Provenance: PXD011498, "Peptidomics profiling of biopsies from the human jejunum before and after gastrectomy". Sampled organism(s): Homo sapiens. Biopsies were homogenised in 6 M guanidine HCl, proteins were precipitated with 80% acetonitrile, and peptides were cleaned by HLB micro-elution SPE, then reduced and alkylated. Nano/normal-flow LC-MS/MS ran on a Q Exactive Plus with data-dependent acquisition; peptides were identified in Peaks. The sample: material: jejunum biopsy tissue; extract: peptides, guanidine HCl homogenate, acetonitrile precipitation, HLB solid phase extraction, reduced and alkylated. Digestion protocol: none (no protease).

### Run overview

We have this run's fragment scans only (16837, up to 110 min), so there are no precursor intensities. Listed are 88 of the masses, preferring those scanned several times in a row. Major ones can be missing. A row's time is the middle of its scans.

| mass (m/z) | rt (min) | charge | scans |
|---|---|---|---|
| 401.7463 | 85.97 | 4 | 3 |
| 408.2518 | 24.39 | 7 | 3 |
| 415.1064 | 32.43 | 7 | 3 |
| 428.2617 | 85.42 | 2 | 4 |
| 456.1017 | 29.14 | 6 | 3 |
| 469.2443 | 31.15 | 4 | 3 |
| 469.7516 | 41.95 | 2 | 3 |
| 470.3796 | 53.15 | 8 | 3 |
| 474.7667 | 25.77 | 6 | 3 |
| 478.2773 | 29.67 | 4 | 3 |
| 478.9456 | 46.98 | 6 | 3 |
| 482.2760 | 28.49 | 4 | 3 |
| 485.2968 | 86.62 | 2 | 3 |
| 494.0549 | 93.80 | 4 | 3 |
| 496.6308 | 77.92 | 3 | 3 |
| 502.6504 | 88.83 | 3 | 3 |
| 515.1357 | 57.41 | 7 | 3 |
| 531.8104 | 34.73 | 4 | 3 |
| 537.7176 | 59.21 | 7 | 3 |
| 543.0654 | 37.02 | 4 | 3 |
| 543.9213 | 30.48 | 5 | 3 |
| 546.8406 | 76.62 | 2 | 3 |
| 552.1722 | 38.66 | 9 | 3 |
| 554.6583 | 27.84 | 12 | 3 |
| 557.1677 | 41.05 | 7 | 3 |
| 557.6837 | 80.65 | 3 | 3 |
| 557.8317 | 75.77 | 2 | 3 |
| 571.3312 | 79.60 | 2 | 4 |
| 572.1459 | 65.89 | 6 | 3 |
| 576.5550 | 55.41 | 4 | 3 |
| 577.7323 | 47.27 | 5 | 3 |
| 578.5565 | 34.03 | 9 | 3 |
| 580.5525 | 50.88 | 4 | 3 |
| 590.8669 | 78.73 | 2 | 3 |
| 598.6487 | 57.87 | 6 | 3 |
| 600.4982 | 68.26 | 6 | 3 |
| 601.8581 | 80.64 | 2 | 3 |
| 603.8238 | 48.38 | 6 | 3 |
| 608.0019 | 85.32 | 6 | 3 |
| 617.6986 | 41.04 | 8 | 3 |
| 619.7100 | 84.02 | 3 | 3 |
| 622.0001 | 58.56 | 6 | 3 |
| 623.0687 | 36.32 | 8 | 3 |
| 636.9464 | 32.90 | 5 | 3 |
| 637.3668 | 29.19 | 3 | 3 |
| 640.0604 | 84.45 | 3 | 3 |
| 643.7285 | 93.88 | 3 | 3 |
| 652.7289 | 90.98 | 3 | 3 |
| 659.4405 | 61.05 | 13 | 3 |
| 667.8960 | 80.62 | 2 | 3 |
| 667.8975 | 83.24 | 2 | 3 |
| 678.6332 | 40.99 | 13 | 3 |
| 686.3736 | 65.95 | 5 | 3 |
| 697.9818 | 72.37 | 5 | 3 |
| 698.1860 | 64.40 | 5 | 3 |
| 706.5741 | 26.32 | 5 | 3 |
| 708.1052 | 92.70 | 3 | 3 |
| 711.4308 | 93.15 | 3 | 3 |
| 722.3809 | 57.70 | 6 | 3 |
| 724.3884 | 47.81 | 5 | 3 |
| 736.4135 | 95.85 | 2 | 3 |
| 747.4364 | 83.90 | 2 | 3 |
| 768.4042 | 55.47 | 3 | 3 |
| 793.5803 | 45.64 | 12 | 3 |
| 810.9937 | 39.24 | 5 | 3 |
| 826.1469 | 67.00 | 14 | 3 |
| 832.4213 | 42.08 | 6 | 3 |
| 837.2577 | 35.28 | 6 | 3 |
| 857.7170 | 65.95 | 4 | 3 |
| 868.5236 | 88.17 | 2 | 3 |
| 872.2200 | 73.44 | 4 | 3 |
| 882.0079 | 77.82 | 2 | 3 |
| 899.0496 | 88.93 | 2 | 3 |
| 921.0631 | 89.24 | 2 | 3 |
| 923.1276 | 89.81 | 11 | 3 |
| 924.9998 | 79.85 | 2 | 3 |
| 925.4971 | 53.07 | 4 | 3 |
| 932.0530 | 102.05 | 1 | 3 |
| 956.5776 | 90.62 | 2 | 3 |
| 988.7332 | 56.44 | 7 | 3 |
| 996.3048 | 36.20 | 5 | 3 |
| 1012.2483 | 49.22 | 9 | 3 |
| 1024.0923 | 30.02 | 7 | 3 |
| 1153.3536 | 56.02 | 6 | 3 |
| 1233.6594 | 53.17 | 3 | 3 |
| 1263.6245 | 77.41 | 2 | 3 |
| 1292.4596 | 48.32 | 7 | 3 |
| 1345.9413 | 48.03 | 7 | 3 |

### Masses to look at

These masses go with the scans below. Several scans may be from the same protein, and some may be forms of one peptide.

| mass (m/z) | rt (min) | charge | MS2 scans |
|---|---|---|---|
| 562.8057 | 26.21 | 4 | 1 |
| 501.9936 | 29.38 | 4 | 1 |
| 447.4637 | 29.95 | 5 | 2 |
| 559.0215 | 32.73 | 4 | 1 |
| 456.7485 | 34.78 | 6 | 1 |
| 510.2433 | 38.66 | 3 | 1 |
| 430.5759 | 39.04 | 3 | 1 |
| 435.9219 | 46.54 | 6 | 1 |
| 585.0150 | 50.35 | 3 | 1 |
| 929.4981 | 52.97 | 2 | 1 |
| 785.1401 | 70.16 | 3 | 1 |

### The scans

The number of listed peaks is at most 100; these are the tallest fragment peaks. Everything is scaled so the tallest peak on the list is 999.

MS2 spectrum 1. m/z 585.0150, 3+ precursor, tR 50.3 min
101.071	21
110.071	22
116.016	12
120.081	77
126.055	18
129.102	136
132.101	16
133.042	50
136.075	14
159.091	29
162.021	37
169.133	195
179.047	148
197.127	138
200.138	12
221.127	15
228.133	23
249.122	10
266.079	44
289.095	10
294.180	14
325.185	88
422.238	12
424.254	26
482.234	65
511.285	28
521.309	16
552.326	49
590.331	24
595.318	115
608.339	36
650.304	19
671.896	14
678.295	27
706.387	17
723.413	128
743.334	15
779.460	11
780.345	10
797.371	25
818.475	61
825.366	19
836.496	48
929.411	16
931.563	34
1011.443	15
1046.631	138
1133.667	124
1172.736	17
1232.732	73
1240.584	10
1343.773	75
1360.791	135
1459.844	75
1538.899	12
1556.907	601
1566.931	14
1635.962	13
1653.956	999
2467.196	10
Proposed peptides:
* VPPVQVSPLIKLGRYS	0.99
Source protein: ATP synthase F(0) complex subunit e, mitochondrial (ATP5ME, P56385)
Interpreted peaks: [(482.234, "y4"), (595.318, "y5"), (723.413, "y6"), (836.496, "y7"), (1046.631, "y9"), (1133.667, "y10"), (1232.732, "y11"), (1360.791, "y12"), (1459.844, "y13"), (1556.907, "y14"), (1653.956, "y15"), (197.127, "b2"), (294.180, "b3"), (521.309, "b5"), (706.387, "y6-NH3"), (931.563, "y8-H2O"), (1343.773, "y12-NH3"), (671.896, "y12-H2O++"), (1538.899, "y14-H2O"), (1635.962, "y15-H2O"), (169.133, "a2"), (200.138, "internal VQ-CO"), (228.133, "internal VQ"), (325.185, "internal PVQ"), (422.238, "internal PPVQ"), (424.254, "internal PVQV"), (511.285, "internal PVQVS"), (608.339, "internal PPVQVS"), (101.071, "imm(Q)"), (136.075, "imm(Y)")]
Likely also present: AGC(+57.02)KNFFWKTFTSC(+57.02)/3 at m/z 585.26, with y1 179.047, y2 266.079, b3 289.095, b6 678.295, y6 743.334, b7 825.366, y7 929.411, b8 1011.443, b10 1240.584

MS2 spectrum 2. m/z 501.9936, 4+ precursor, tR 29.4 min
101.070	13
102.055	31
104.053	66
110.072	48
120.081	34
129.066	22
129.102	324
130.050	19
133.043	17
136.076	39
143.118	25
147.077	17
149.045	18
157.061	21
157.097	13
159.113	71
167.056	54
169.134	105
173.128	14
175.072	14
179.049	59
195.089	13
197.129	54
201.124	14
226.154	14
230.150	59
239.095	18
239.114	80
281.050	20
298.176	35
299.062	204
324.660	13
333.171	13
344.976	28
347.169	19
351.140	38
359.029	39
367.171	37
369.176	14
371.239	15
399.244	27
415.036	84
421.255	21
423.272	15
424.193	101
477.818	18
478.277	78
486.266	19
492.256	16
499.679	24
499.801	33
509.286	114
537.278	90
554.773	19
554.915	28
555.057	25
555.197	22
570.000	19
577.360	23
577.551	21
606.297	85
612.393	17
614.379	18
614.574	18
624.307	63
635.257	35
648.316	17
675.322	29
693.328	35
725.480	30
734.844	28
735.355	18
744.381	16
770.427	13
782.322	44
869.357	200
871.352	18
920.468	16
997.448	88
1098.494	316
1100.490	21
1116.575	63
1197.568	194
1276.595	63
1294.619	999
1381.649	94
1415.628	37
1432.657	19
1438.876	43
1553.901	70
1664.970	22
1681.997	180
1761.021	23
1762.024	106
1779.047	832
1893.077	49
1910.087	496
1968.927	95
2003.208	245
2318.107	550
Proposed peptides:
* THQGLSSPVTKSFNRGEC(+57.02)	0.99
Source protein: Immunoglobulin kappa constant (IGKC, P01834) (or a close relative)
Interpreted peaks: [(179.049, "y1"), (635.257, "y5"), (782.322, "y6"), (869.357, "y7"), (997.448, "y8"), (1098.494, "y9"), (1197.568, "y10"), (1294.619, "y11"), (1381.649, "y12"), (734.844, "y13++"), (239.114, "b2"), (367.171, "b3"), (424.193, "b4"), (537.278, "b5"), (624.307, "b6"), (1276.595, "y11-H2O"), (606.297, "b6-H2O"), (693.328, "b7-H2O"), (347.169, "b7-H2O++"), (298.176, "internal PVT"), (101.070, "imm(Q)"), (102.055, "imm(E)"), (110.072, "imm(H)"), (120.081, "imm(F)"), (133.043, "imm(C(cam))")]

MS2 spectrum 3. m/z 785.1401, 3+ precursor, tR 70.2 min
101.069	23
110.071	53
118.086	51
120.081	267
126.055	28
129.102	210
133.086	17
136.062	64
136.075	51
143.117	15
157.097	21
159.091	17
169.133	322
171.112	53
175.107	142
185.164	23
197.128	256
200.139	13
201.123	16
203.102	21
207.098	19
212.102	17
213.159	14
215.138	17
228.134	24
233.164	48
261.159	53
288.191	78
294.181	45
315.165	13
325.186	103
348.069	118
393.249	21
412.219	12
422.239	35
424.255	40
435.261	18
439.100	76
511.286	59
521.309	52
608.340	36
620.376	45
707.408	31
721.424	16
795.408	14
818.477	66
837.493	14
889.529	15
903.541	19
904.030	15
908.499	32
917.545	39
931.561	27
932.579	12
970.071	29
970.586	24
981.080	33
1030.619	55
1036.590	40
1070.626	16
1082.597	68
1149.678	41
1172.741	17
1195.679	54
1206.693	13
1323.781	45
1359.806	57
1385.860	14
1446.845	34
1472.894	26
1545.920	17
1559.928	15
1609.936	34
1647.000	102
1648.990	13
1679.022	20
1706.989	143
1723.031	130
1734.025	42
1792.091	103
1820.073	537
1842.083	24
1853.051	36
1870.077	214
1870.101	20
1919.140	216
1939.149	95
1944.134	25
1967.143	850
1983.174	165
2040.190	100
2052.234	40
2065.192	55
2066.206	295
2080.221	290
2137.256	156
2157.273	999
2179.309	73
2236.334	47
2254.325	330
Against scan 1, the neutral mass is about 600.38 Da heavier. The peaks in common include scan 1's b2, b3 and b5. Moved by the same mass: scan 1's y4 to 1082.597 (y10 here), y5 to 1195.679 (y11 here), y6 to 1323.781 (y12 here), y9 to 1647.000 (y15 here), y10 to 1734.025 (y16 here).
Proposed peptides:
* VPPVQVSPLIKLGRYSALFLGV	0.99
Source protein: ATP synthase F(0) complex subunit e, mitochondrial (ATP5ME, P56385)
Interpreted peaks: [(118.086, "y1"), (175.107, "y2"), (288.191, "y3"), (435.261, "y4"), (1082.597, "y10"), (1195.679, "y11"), (1323.781, "y12"), (1647.000, "y15"), (1734.025, "y16"), (981.080, "y18++"), (2157.273, "y20"), (2254.325, "y21"), (197.128, "b2"), (294.181, "b3"), (393.249, "b4"), (521.309, "b5"), (620.376, "b6"), (707.408, "b7"), (917.545, "b9"), (1030.619, "b10"), (903.541, "b17++"), (1919.140, "b18"), (2066.206, "b19"), (2179.309, "b20"), (2236.334, "b21"), (157.097, "y2-H2O"), (1944.134, "y18-NH3"), (1070.626, "y20-NH3++"), (169.133, "a2"), (143.117, "internal LG-CO"), (171.112, "internal LG"), (200.139, "internal VQ-CO"), (228.134, "internal VQ"), (233.164, "internal LF-CO"), (261.159, "internal LF"), (315.165, "internal QVS"), (325.186, "internal PVQ"), (412.219, "internal QVSP"), (422.239, "internal PPVQ"), (424.255, "internal PVQV"), (511.286, "internal PVQVS"), (608.340, "internal PPVQVS"), (120.081, "imm(F)"), (136.075, "imm(Y)")]

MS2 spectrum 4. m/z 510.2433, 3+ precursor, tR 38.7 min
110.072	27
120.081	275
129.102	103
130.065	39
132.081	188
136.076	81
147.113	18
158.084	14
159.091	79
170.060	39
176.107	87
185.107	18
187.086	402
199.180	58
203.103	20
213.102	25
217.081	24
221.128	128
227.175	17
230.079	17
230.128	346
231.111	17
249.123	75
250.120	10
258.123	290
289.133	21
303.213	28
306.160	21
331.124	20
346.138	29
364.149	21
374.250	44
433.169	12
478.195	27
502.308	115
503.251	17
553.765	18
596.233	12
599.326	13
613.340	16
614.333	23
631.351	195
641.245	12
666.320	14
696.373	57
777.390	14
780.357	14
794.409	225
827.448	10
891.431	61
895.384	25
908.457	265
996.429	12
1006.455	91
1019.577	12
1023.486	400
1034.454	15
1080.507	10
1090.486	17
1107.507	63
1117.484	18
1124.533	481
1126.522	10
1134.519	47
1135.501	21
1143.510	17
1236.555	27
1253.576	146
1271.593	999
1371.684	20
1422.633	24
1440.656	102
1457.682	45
Proposed peptides:
* AWFTDNYEQARK	0.99
Source protein: GDP-L-fucose synthase (GFUS, Q13630)
Interpreted peaks: [(147.113, "y1"), (303.213, "y2"), (374.250, "y3"), (502.308, "y4"), (631.351, "y5"), (794.409, "y6"), (908.457, "y7"), (1023.486, "y8"), (1124.533, "y9"), (1271.593, "y10"), (1457.682, "y11"), (258.123, "b2"), (129.102, "y1-H2O"), (613.340, "y5-H2O"), (777.390, "y6-NH3"), (891.431, "y7-NH3"), (1006.455, "y8-NH3"), (1107.507, "y9-NH3"), (553.765, "y9-H2O++"), (1440.656, "y11-NH3"), (230.128, "a2"), (217.081, "internal TD"), (221.128, "internal FT-CO"), (231.111, "internal FT-H2O"), (249.123, "internal FT"), (331.124, "internal TDN"), (346.138, "internal FTD-H2O"), (364.149, "internal FTD"), (478.195, "internal FTDN"), (120.081, "imm(F)"), (136.076, "imm(Y)"), (159.091, "imm(W)")]

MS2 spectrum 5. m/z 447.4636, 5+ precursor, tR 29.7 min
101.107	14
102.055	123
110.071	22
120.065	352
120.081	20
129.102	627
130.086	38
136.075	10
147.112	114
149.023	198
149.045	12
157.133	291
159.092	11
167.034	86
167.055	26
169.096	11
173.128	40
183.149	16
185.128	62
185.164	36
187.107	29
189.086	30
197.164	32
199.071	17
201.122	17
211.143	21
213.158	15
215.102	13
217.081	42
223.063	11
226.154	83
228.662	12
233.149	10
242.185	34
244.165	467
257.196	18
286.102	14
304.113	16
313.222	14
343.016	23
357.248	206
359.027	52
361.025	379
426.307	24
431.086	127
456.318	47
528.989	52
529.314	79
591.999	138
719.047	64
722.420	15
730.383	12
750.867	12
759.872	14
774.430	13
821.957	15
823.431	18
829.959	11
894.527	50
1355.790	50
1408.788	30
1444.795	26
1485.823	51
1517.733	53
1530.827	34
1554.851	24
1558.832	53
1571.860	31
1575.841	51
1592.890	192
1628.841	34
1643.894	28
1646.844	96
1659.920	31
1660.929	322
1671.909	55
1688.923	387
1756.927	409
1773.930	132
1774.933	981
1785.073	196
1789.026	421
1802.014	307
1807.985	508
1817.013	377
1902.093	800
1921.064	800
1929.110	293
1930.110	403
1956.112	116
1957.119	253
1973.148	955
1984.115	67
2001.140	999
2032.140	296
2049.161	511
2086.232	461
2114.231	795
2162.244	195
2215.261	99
Proposed peptides:
* ALKISQIHERTGRRGPTVIT	0.90
Source protein: Phosphoglucomutase-like protein 5 (PGM5, Q15124)
Interpreted peaks: [(120.065, "y1"), (233.149, "y2"), (529.314, "y10++"), (1592.890, "y14"), (1807.985, "y16"), (1921.064, "y17"), (2049.161, "y18"), (2162.244, "y19"), (185.128, "b2"), (313.222, "b3"), (426.307, "b4"), (2001.140, "b18"), (2114.231, "b19"), (102.055, "y1-H2O"), (2032.140, "y18-NH3"), (1984.115, "b18-NH3"), (157.133, "a2"), (1973.148, "a18"), (2086.232, "a19"), (101.107, "imm(K)"), (110.071, "imm(H)")]
Likely also present: KKIETRDGKLVSESSDVLPK/5 at m/z 446.65, with y1 147.112, y2 244.165, b2 257.196, y3 357.248, y4 456.318, b12 1355.790, b16 1773.930

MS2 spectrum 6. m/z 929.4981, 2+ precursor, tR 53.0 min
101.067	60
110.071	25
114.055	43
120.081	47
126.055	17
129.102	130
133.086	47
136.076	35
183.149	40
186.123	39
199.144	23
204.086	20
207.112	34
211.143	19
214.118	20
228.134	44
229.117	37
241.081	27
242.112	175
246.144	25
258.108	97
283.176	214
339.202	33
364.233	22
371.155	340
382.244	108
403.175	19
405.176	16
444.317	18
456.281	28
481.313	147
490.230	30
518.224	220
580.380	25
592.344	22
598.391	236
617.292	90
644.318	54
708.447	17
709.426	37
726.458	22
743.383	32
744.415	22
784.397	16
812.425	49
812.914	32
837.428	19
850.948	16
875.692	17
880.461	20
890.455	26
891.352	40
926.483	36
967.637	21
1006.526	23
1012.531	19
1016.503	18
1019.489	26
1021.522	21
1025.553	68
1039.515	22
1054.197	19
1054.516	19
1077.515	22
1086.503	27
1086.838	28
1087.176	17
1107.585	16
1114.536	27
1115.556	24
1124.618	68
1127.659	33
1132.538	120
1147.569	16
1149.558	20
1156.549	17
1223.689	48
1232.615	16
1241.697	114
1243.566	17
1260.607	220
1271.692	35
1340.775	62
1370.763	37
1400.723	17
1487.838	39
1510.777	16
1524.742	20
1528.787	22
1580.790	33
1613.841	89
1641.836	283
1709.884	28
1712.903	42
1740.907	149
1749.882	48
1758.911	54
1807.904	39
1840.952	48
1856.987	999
Proposed peptides:
* (+42.01)-AQEFVNC(+57.02)KIQPGKVVV	0.99
Source protein: Glutaredoxin-1 (GLRX, P35754)
Interpreted peaks: [(444.317, "y4"), (598.391, "y6"), (726.458, "y7"), (967.637, "y9"), (1127.659, "y10"), (1241.697, "y11"), (1340.775, "y12"), (1487.838, "y13"), (744.415, "y13++"), (114.055, "b1"), (242.112, "b2"), (371.155, "b3"), (518.224, "b4"), (617.292, "b5"), (1132.538, "b9"), (1260.607, "b10"), (1641.836, "b14"), (1740.907, "b15"), (199.144, "y2-H2O"), (709.426, "y7-NH3"), (1114.536, "b9-H2O"), (1243.566, "b10-NH3"), (1524.742, "b13-H2O"), (812.425, "b14-H2O++"), (812.914, "b14-NH3++"), (214.118, "a2"), (490.230, "a4"), (1232.615, "a10"), (1613.841, "a14"), (1712.903, "a15"), (186.123, "internal GK"), (258.108, "internal QE"), (283.176, "internal PGK"), (339.202, "internal IQP"), (382.244, "internal PGKV"), (403.175, "internal NC(+57.02)K"), (405.176, "internal QEF"), (481.313, "internal PGKVV"), (120.081, "imm(F)")]

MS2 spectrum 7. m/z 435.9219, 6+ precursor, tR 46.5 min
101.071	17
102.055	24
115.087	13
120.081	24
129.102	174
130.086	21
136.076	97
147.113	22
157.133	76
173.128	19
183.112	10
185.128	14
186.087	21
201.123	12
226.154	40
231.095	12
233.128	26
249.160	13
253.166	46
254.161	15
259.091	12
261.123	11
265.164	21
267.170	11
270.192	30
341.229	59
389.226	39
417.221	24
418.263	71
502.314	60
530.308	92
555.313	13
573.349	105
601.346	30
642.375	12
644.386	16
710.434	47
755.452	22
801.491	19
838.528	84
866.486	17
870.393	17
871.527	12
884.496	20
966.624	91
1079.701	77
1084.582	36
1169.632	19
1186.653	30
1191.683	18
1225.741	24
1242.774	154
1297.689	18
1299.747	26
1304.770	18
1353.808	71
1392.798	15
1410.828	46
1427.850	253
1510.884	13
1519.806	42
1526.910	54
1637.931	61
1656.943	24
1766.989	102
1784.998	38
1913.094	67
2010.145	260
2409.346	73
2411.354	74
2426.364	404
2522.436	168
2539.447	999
Proposed peptides:
* ALRPYPKEEVGQYLKKFRLFK	0.99
Source protein: Putative peptidyl-tRNA hydrolase PTRHD1 (PTRHD1, Q6GMV3)
Interpreted peaks: [(147.113, "y1"), (710.434, "y5"), (838.528, "y6"), (966.624, "y7"), (1079.701, "y8"), (1242.774, "y9"), (1427.850, "y11"), (1526.910, "y12"), (1784.998, "y14"), (1913.094, "y15"), (2010.145, "y16"), (2426.364, "y19"), (2539.447, "y20"), (185.128, "b2"), (341.229, "b3"), (601.346, "b5"), (1084.582, "b9"), (129.102, "y1-H2O"), (130.086, "y1-NH3"), (1225.741, "y9-NH3"), (1353.808, "y10-NH3"), (1410.828, "y11-NH3"), (755.452, "y12-NH3++"), (1766.989, "y14-H2O"), (884.496, "y14-NH3++"), (2409.346, "y19-NH3"), (2522.436, "y20-NH3"), (157.133, "a2"), (573.349, "a5"), (186.087, "internal GQ"), (226.154, "internal PK"), (231.095, "internal EE-CO"), (233.128, "internal PY-CO"), (254.161, "internal RP"), (259.091, "internal EE"), (261.123, "internal PY"), (270.192, "internal LR"), (417.221, "internal RPY"), (530.308, "internal LRPY"), (101.071, "imm(Q)"), (102.055, "imm(E)"), (120.081, "imm(F)"), (136.076, "imm(Y)")]

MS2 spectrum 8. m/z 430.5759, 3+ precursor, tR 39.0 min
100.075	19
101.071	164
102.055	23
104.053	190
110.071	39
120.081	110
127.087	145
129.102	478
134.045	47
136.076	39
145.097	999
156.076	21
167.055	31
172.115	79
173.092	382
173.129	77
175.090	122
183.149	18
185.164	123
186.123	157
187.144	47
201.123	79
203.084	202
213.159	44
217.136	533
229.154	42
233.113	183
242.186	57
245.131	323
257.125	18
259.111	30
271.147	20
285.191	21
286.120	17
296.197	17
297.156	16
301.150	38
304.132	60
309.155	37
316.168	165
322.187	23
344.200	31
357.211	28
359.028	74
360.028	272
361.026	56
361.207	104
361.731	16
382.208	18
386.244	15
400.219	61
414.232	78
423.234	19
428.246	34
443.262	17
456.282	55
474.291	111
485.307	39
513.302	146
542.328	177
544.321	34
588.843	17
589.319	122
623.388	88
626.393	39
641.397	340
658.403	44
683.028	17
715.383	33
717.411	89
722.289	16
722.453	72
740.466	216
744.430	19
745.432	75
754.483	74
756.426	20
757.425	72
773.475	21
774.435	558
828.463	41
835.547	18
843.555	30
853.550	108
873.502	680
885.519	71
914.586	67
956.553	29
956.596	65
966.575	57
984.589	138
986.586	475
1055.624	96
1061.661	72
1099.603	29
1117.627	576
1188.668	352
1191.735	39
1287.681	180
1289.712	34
Proposed peptides:
* TAMLVGKDLKVD	0.99
Source protein: Leukotriene A-4 hydrolase (LTA4H, P09960)
Interpreted peaks: [(134.045, "y1"), (233.113, "y2"), (361.207, "y3"), (474.291, "y4"), (589.319, "y5"), (717.411, "y6"), (774.435, "y7"), (873.502, "y8"), (986.586, "y9"), (1117.627, "y10"), (1188.668, "y11"), (173.092, "b2"), (304.132, "b3"), (456.282, "y4-H2O"), (756.426, "y7-H2O"), (428.246, "y8-H2O++"), (286.120, "b3-H2O"), (145.097, "a2"), (1289.712, "precursor"), (175.090, "internal AM-CO"), (185.164, "internal LV-CO"), (186.123, "internal GK"), (203.084, "internal AM"), (213.159, "internal LV"), (217.136, "internal ML-CO"), (242.186, "internal LK"), (245.131, "internal ML"), (285.191, "internal VGK"), (301.150, "internal GKD"), (316.168, "internal AML"), (344.200, "internal MLV"), (357.211, "internal KDL"), (400.219, "internal VGKD"), (414.232, "internal GKDL"), (485.307, "internal KDLK"), (104.053, "imm(M)")]

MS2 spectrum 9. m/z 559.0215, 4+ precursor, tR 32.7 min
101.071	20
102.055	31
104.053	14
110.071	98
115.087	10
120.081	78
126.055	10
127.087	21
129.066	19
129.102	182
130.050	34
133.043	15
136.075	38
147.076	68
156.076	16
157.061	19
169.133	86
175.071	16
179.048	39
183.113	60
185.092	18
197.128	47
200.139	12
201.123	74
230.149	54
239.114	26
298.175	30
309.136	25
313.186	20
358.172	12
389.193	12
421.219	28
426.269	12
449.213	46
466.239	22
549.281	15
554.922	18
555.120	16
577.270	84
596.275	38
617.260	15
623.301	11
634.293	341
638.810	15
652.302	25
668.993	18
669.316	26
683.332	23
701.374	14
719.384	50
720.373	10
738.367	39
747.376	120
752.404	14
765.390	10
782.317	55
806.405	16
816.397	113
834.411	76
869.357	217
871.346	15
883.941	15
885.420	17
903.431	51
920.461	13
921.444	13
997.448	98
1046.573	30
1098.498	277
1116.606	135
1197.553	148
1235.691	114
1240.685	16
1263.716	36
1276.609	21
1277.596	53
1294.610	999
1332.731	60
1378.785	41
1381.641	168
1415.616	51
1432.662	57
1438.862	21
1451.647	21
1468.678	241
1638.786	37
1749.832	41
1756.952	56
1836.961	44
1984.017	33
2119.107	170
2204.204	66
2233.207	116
Compared with scan 2, the neutral mass is about 228.11 Da heavier. The peaks in common include that scan's y1, y6, y7, y8, y9, y10, y11 and y12. Moved by the same mass: that scan's b4 to 652.302 (b6 here), b5 to 765.390 (b7 here).
Proposed peptides:
* EVTHQGLSSPVTKSFNRGEC(+57.02)	0.99
Source protein: Immunoglobulin kappa constant (IGKC, P01834) (or a close relative)
Interpreted peaks: [(179.048, "y1"), (782.317, "y6"), (869.357, "y7"), (997.448, "y8"), (1098.498, "y9"), (1197.553, "y10"), (1294.610, "y11"), (1381.641, "y12"), (1468.678, "y13"), (1638.786, "y15"), (883.941, "y16++"), (668.993, "y18+++"), (652.302, "b6"), (765.390, "b7"), (1276.609, "y11-H2O"), (1277.596, "y11-NH3"), (638.810, "y11-H2O++"), (1451.647, "y13-NH3"), (1749.832, "y16-NH3"), (449.213, "b4-H2O"), (577.270, "b5-H2O"), (634.293, "b6-H2O"), (747.376, "b7-H2O"), (834.411, "b8-H2O"), (921.444, "b9-H2O"), (102.055, "a1"), (201.123, "a2"), (147.076, "internal SS-CO"), (157.061, "internal SS-H2O"), (169.133, "internal PV-CO"), (175.071, "internal SS"), (185.092, "internal SP"), (197.128, "internal PV"), (230.149, "internal TK"), (239.114, "internal TH"), (298.175, "internal PVT"), (426.269, "internal PVTK"), (466.239, "internal VTHQ"), (101.071, "imm(Q)"), (110.071, "imm(H)"), (120.081, "imm(F)"), (133.043, "imm(C(cam))")]

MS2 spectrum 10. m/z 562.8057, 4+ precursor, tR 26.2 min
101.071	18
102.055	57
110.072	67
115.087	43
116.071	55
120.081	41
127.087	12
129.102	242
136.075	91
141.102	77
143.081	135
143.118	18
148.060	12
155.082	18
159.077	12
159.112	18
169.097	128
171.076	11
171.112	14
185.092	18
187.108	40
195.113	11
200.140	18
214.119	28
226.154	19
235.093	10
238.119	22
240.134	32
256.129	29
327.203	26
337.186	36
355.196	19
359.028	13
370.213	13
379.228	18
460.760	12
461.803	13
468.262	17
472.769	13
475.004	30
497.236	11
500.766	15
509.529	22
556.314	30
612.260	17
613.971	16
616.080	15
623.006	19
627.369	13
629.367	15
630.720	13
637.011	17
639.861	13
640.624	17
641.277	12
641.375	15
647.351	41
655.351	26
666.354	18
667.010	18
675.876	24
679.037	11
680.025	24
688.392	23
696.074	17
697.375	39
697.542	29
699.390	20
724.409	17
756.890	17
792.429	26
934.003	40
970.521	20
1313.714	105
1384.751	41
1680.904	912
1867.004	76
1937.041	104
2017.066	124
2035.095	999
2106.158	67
Proposed peptides:
* AAAPASVPAQAPKRTQAPTKASE	0.90
Source protein: Large ribosomal subunit protein eL29 (RPL29, P47914)
Interpreted peaks: [(148.060, "y1"), (235.093, "y2"), (1313.714, "y12"), (1384.751, "y13"), (792.429, "y15++"), (1680.904, "y16"), (1867.004, "y18"), (934.003, "y18++"), (623.006, "y18+++"), (2035.095, "y20"), (679.037, "y20+++"), (509.529, "y20++++"), (143.081, "b2"), (214.119, "b3"), (2017.066, "y20-H2O"), (647.351, "b8-H2O"), (115.087, "a2"), (141.102, "internal AP-CO"), (159.077, "internal AS"), (159.112, "internal SV-CO"), (169.097, "internal AP"), (187.108, "internal SV"), (200.140, "internal KA"), (226.154, "internal PK"), (238.119, "internal PAS-H2O"), (240.134, "internal AAP"), (256.129, "internal PAS"), (327.203, "internal PTK"), (355.196, "internal PASV"), (101.071, "imm(Q)"), (102.055, "imm(E)")]

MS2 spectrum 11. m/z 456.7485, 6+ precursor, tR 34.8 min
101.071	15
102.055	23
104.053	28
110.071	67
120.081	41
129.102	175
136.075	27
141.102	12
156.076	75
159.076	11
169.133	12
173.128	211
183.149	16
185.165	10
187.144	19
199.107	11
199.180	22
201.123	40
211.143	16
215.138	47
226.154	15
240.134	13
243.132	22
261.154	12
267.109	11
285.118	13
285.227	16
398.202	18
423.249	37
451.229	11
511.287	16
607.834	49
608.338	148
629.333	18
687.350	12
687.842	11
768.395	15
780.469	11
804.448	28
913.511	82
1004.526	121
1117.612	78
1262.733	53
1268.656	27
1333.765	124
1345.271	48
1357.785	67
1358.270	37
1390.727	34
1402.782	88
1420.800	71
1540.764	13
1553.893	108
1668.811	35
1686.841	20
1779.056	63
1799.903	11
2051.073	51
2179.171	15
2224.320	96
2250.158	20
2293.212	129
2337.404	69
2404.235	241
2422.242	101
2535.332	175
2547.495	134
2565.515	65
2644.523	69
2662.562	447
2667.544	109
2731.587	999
Proposed peptides:
* SLIENKIESHRHELQGQKPLLEH	0.90
Source protein: Protein FAM114A2 (FAM114A2, Q9NRY5)
Interpreted peaks: [(156.076, "y1"), (285.118, "y2"), (398.202, "y3"), (511.287, "y4"), (608.338, "y5"), (2051.073, "y17"), (2179.171, "y18"), (2293.212, "y19"), (2422.242, "y20"), (2535.332, "y21"), (201.123, "b2"), (267.109, "y2-H2O"), (2404.235, "y20-H2O"), (173.128, "a2"), (101.071, "imm(Q)"), (102.055, "imm(E)"), (110.071, "imm(H)")]

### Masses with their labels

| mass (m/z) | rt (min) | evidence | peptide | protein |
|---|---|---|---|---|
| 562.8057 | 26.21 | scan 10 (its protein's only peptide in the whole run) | AAAPASVPAQAPKRTQAPTKASE | RPL29 (rests on one peptide) |
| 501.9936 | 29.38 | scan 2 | THQGLSSPVTKSFNRGEC(+57.02) | IGKC (or a close relative) |
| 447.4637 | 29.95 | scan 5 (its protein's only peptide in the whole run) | ALKISQIHERTGRRGPTVIT | PGM5 (rests on one peptide) |
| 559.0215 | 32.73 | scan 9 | EVTHQGLSSPVTKSFNRGEC(+57.02) | IGKC (or a close relative) |
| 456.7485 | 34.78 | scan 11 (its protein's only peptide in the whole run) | SLIENKIESHRHELQGQKPLLEH | FAM114A2 (rests on one peptide) |
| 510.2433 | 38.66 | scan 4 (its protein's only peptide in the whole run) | AWFTDNYEQARK | GFUS (rests on one peptide) |
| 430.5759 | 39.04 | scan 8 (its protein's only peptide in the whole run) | TAMLVGKDLKVD | LTA4H (rests on one peptide) |
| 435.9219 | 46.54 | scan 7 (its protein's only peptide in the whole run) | ALRPYPKEEVGQYLKKFRLFK | PTRHD1 (rests on one peptide) |
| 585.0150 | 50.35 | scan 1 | VPPVQVSPLIKLGRYS | ATP5ME |
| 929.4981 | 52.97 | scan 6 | (+42.01)-AQEFVNC(+57.02)KIQPGKVVV | GLRX |
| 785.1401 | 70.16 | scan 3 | VPPVQVSPLIKLGRYSALFLGV | ATP5ME |

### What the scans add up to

- Scans 1 and 3: 2 peptides of ATP synthase F(0) complex subunit e, mitochondrial (ATP5ME, P56385). These scans cover residues 2-23 of its 69 residues.
- Scans 2 and 9: 2 peptides of Immunoglobulin kappa constant (IGKC, P01834). These scans cover residues 88-107 of its 107 residues. Each could also come from a close relative.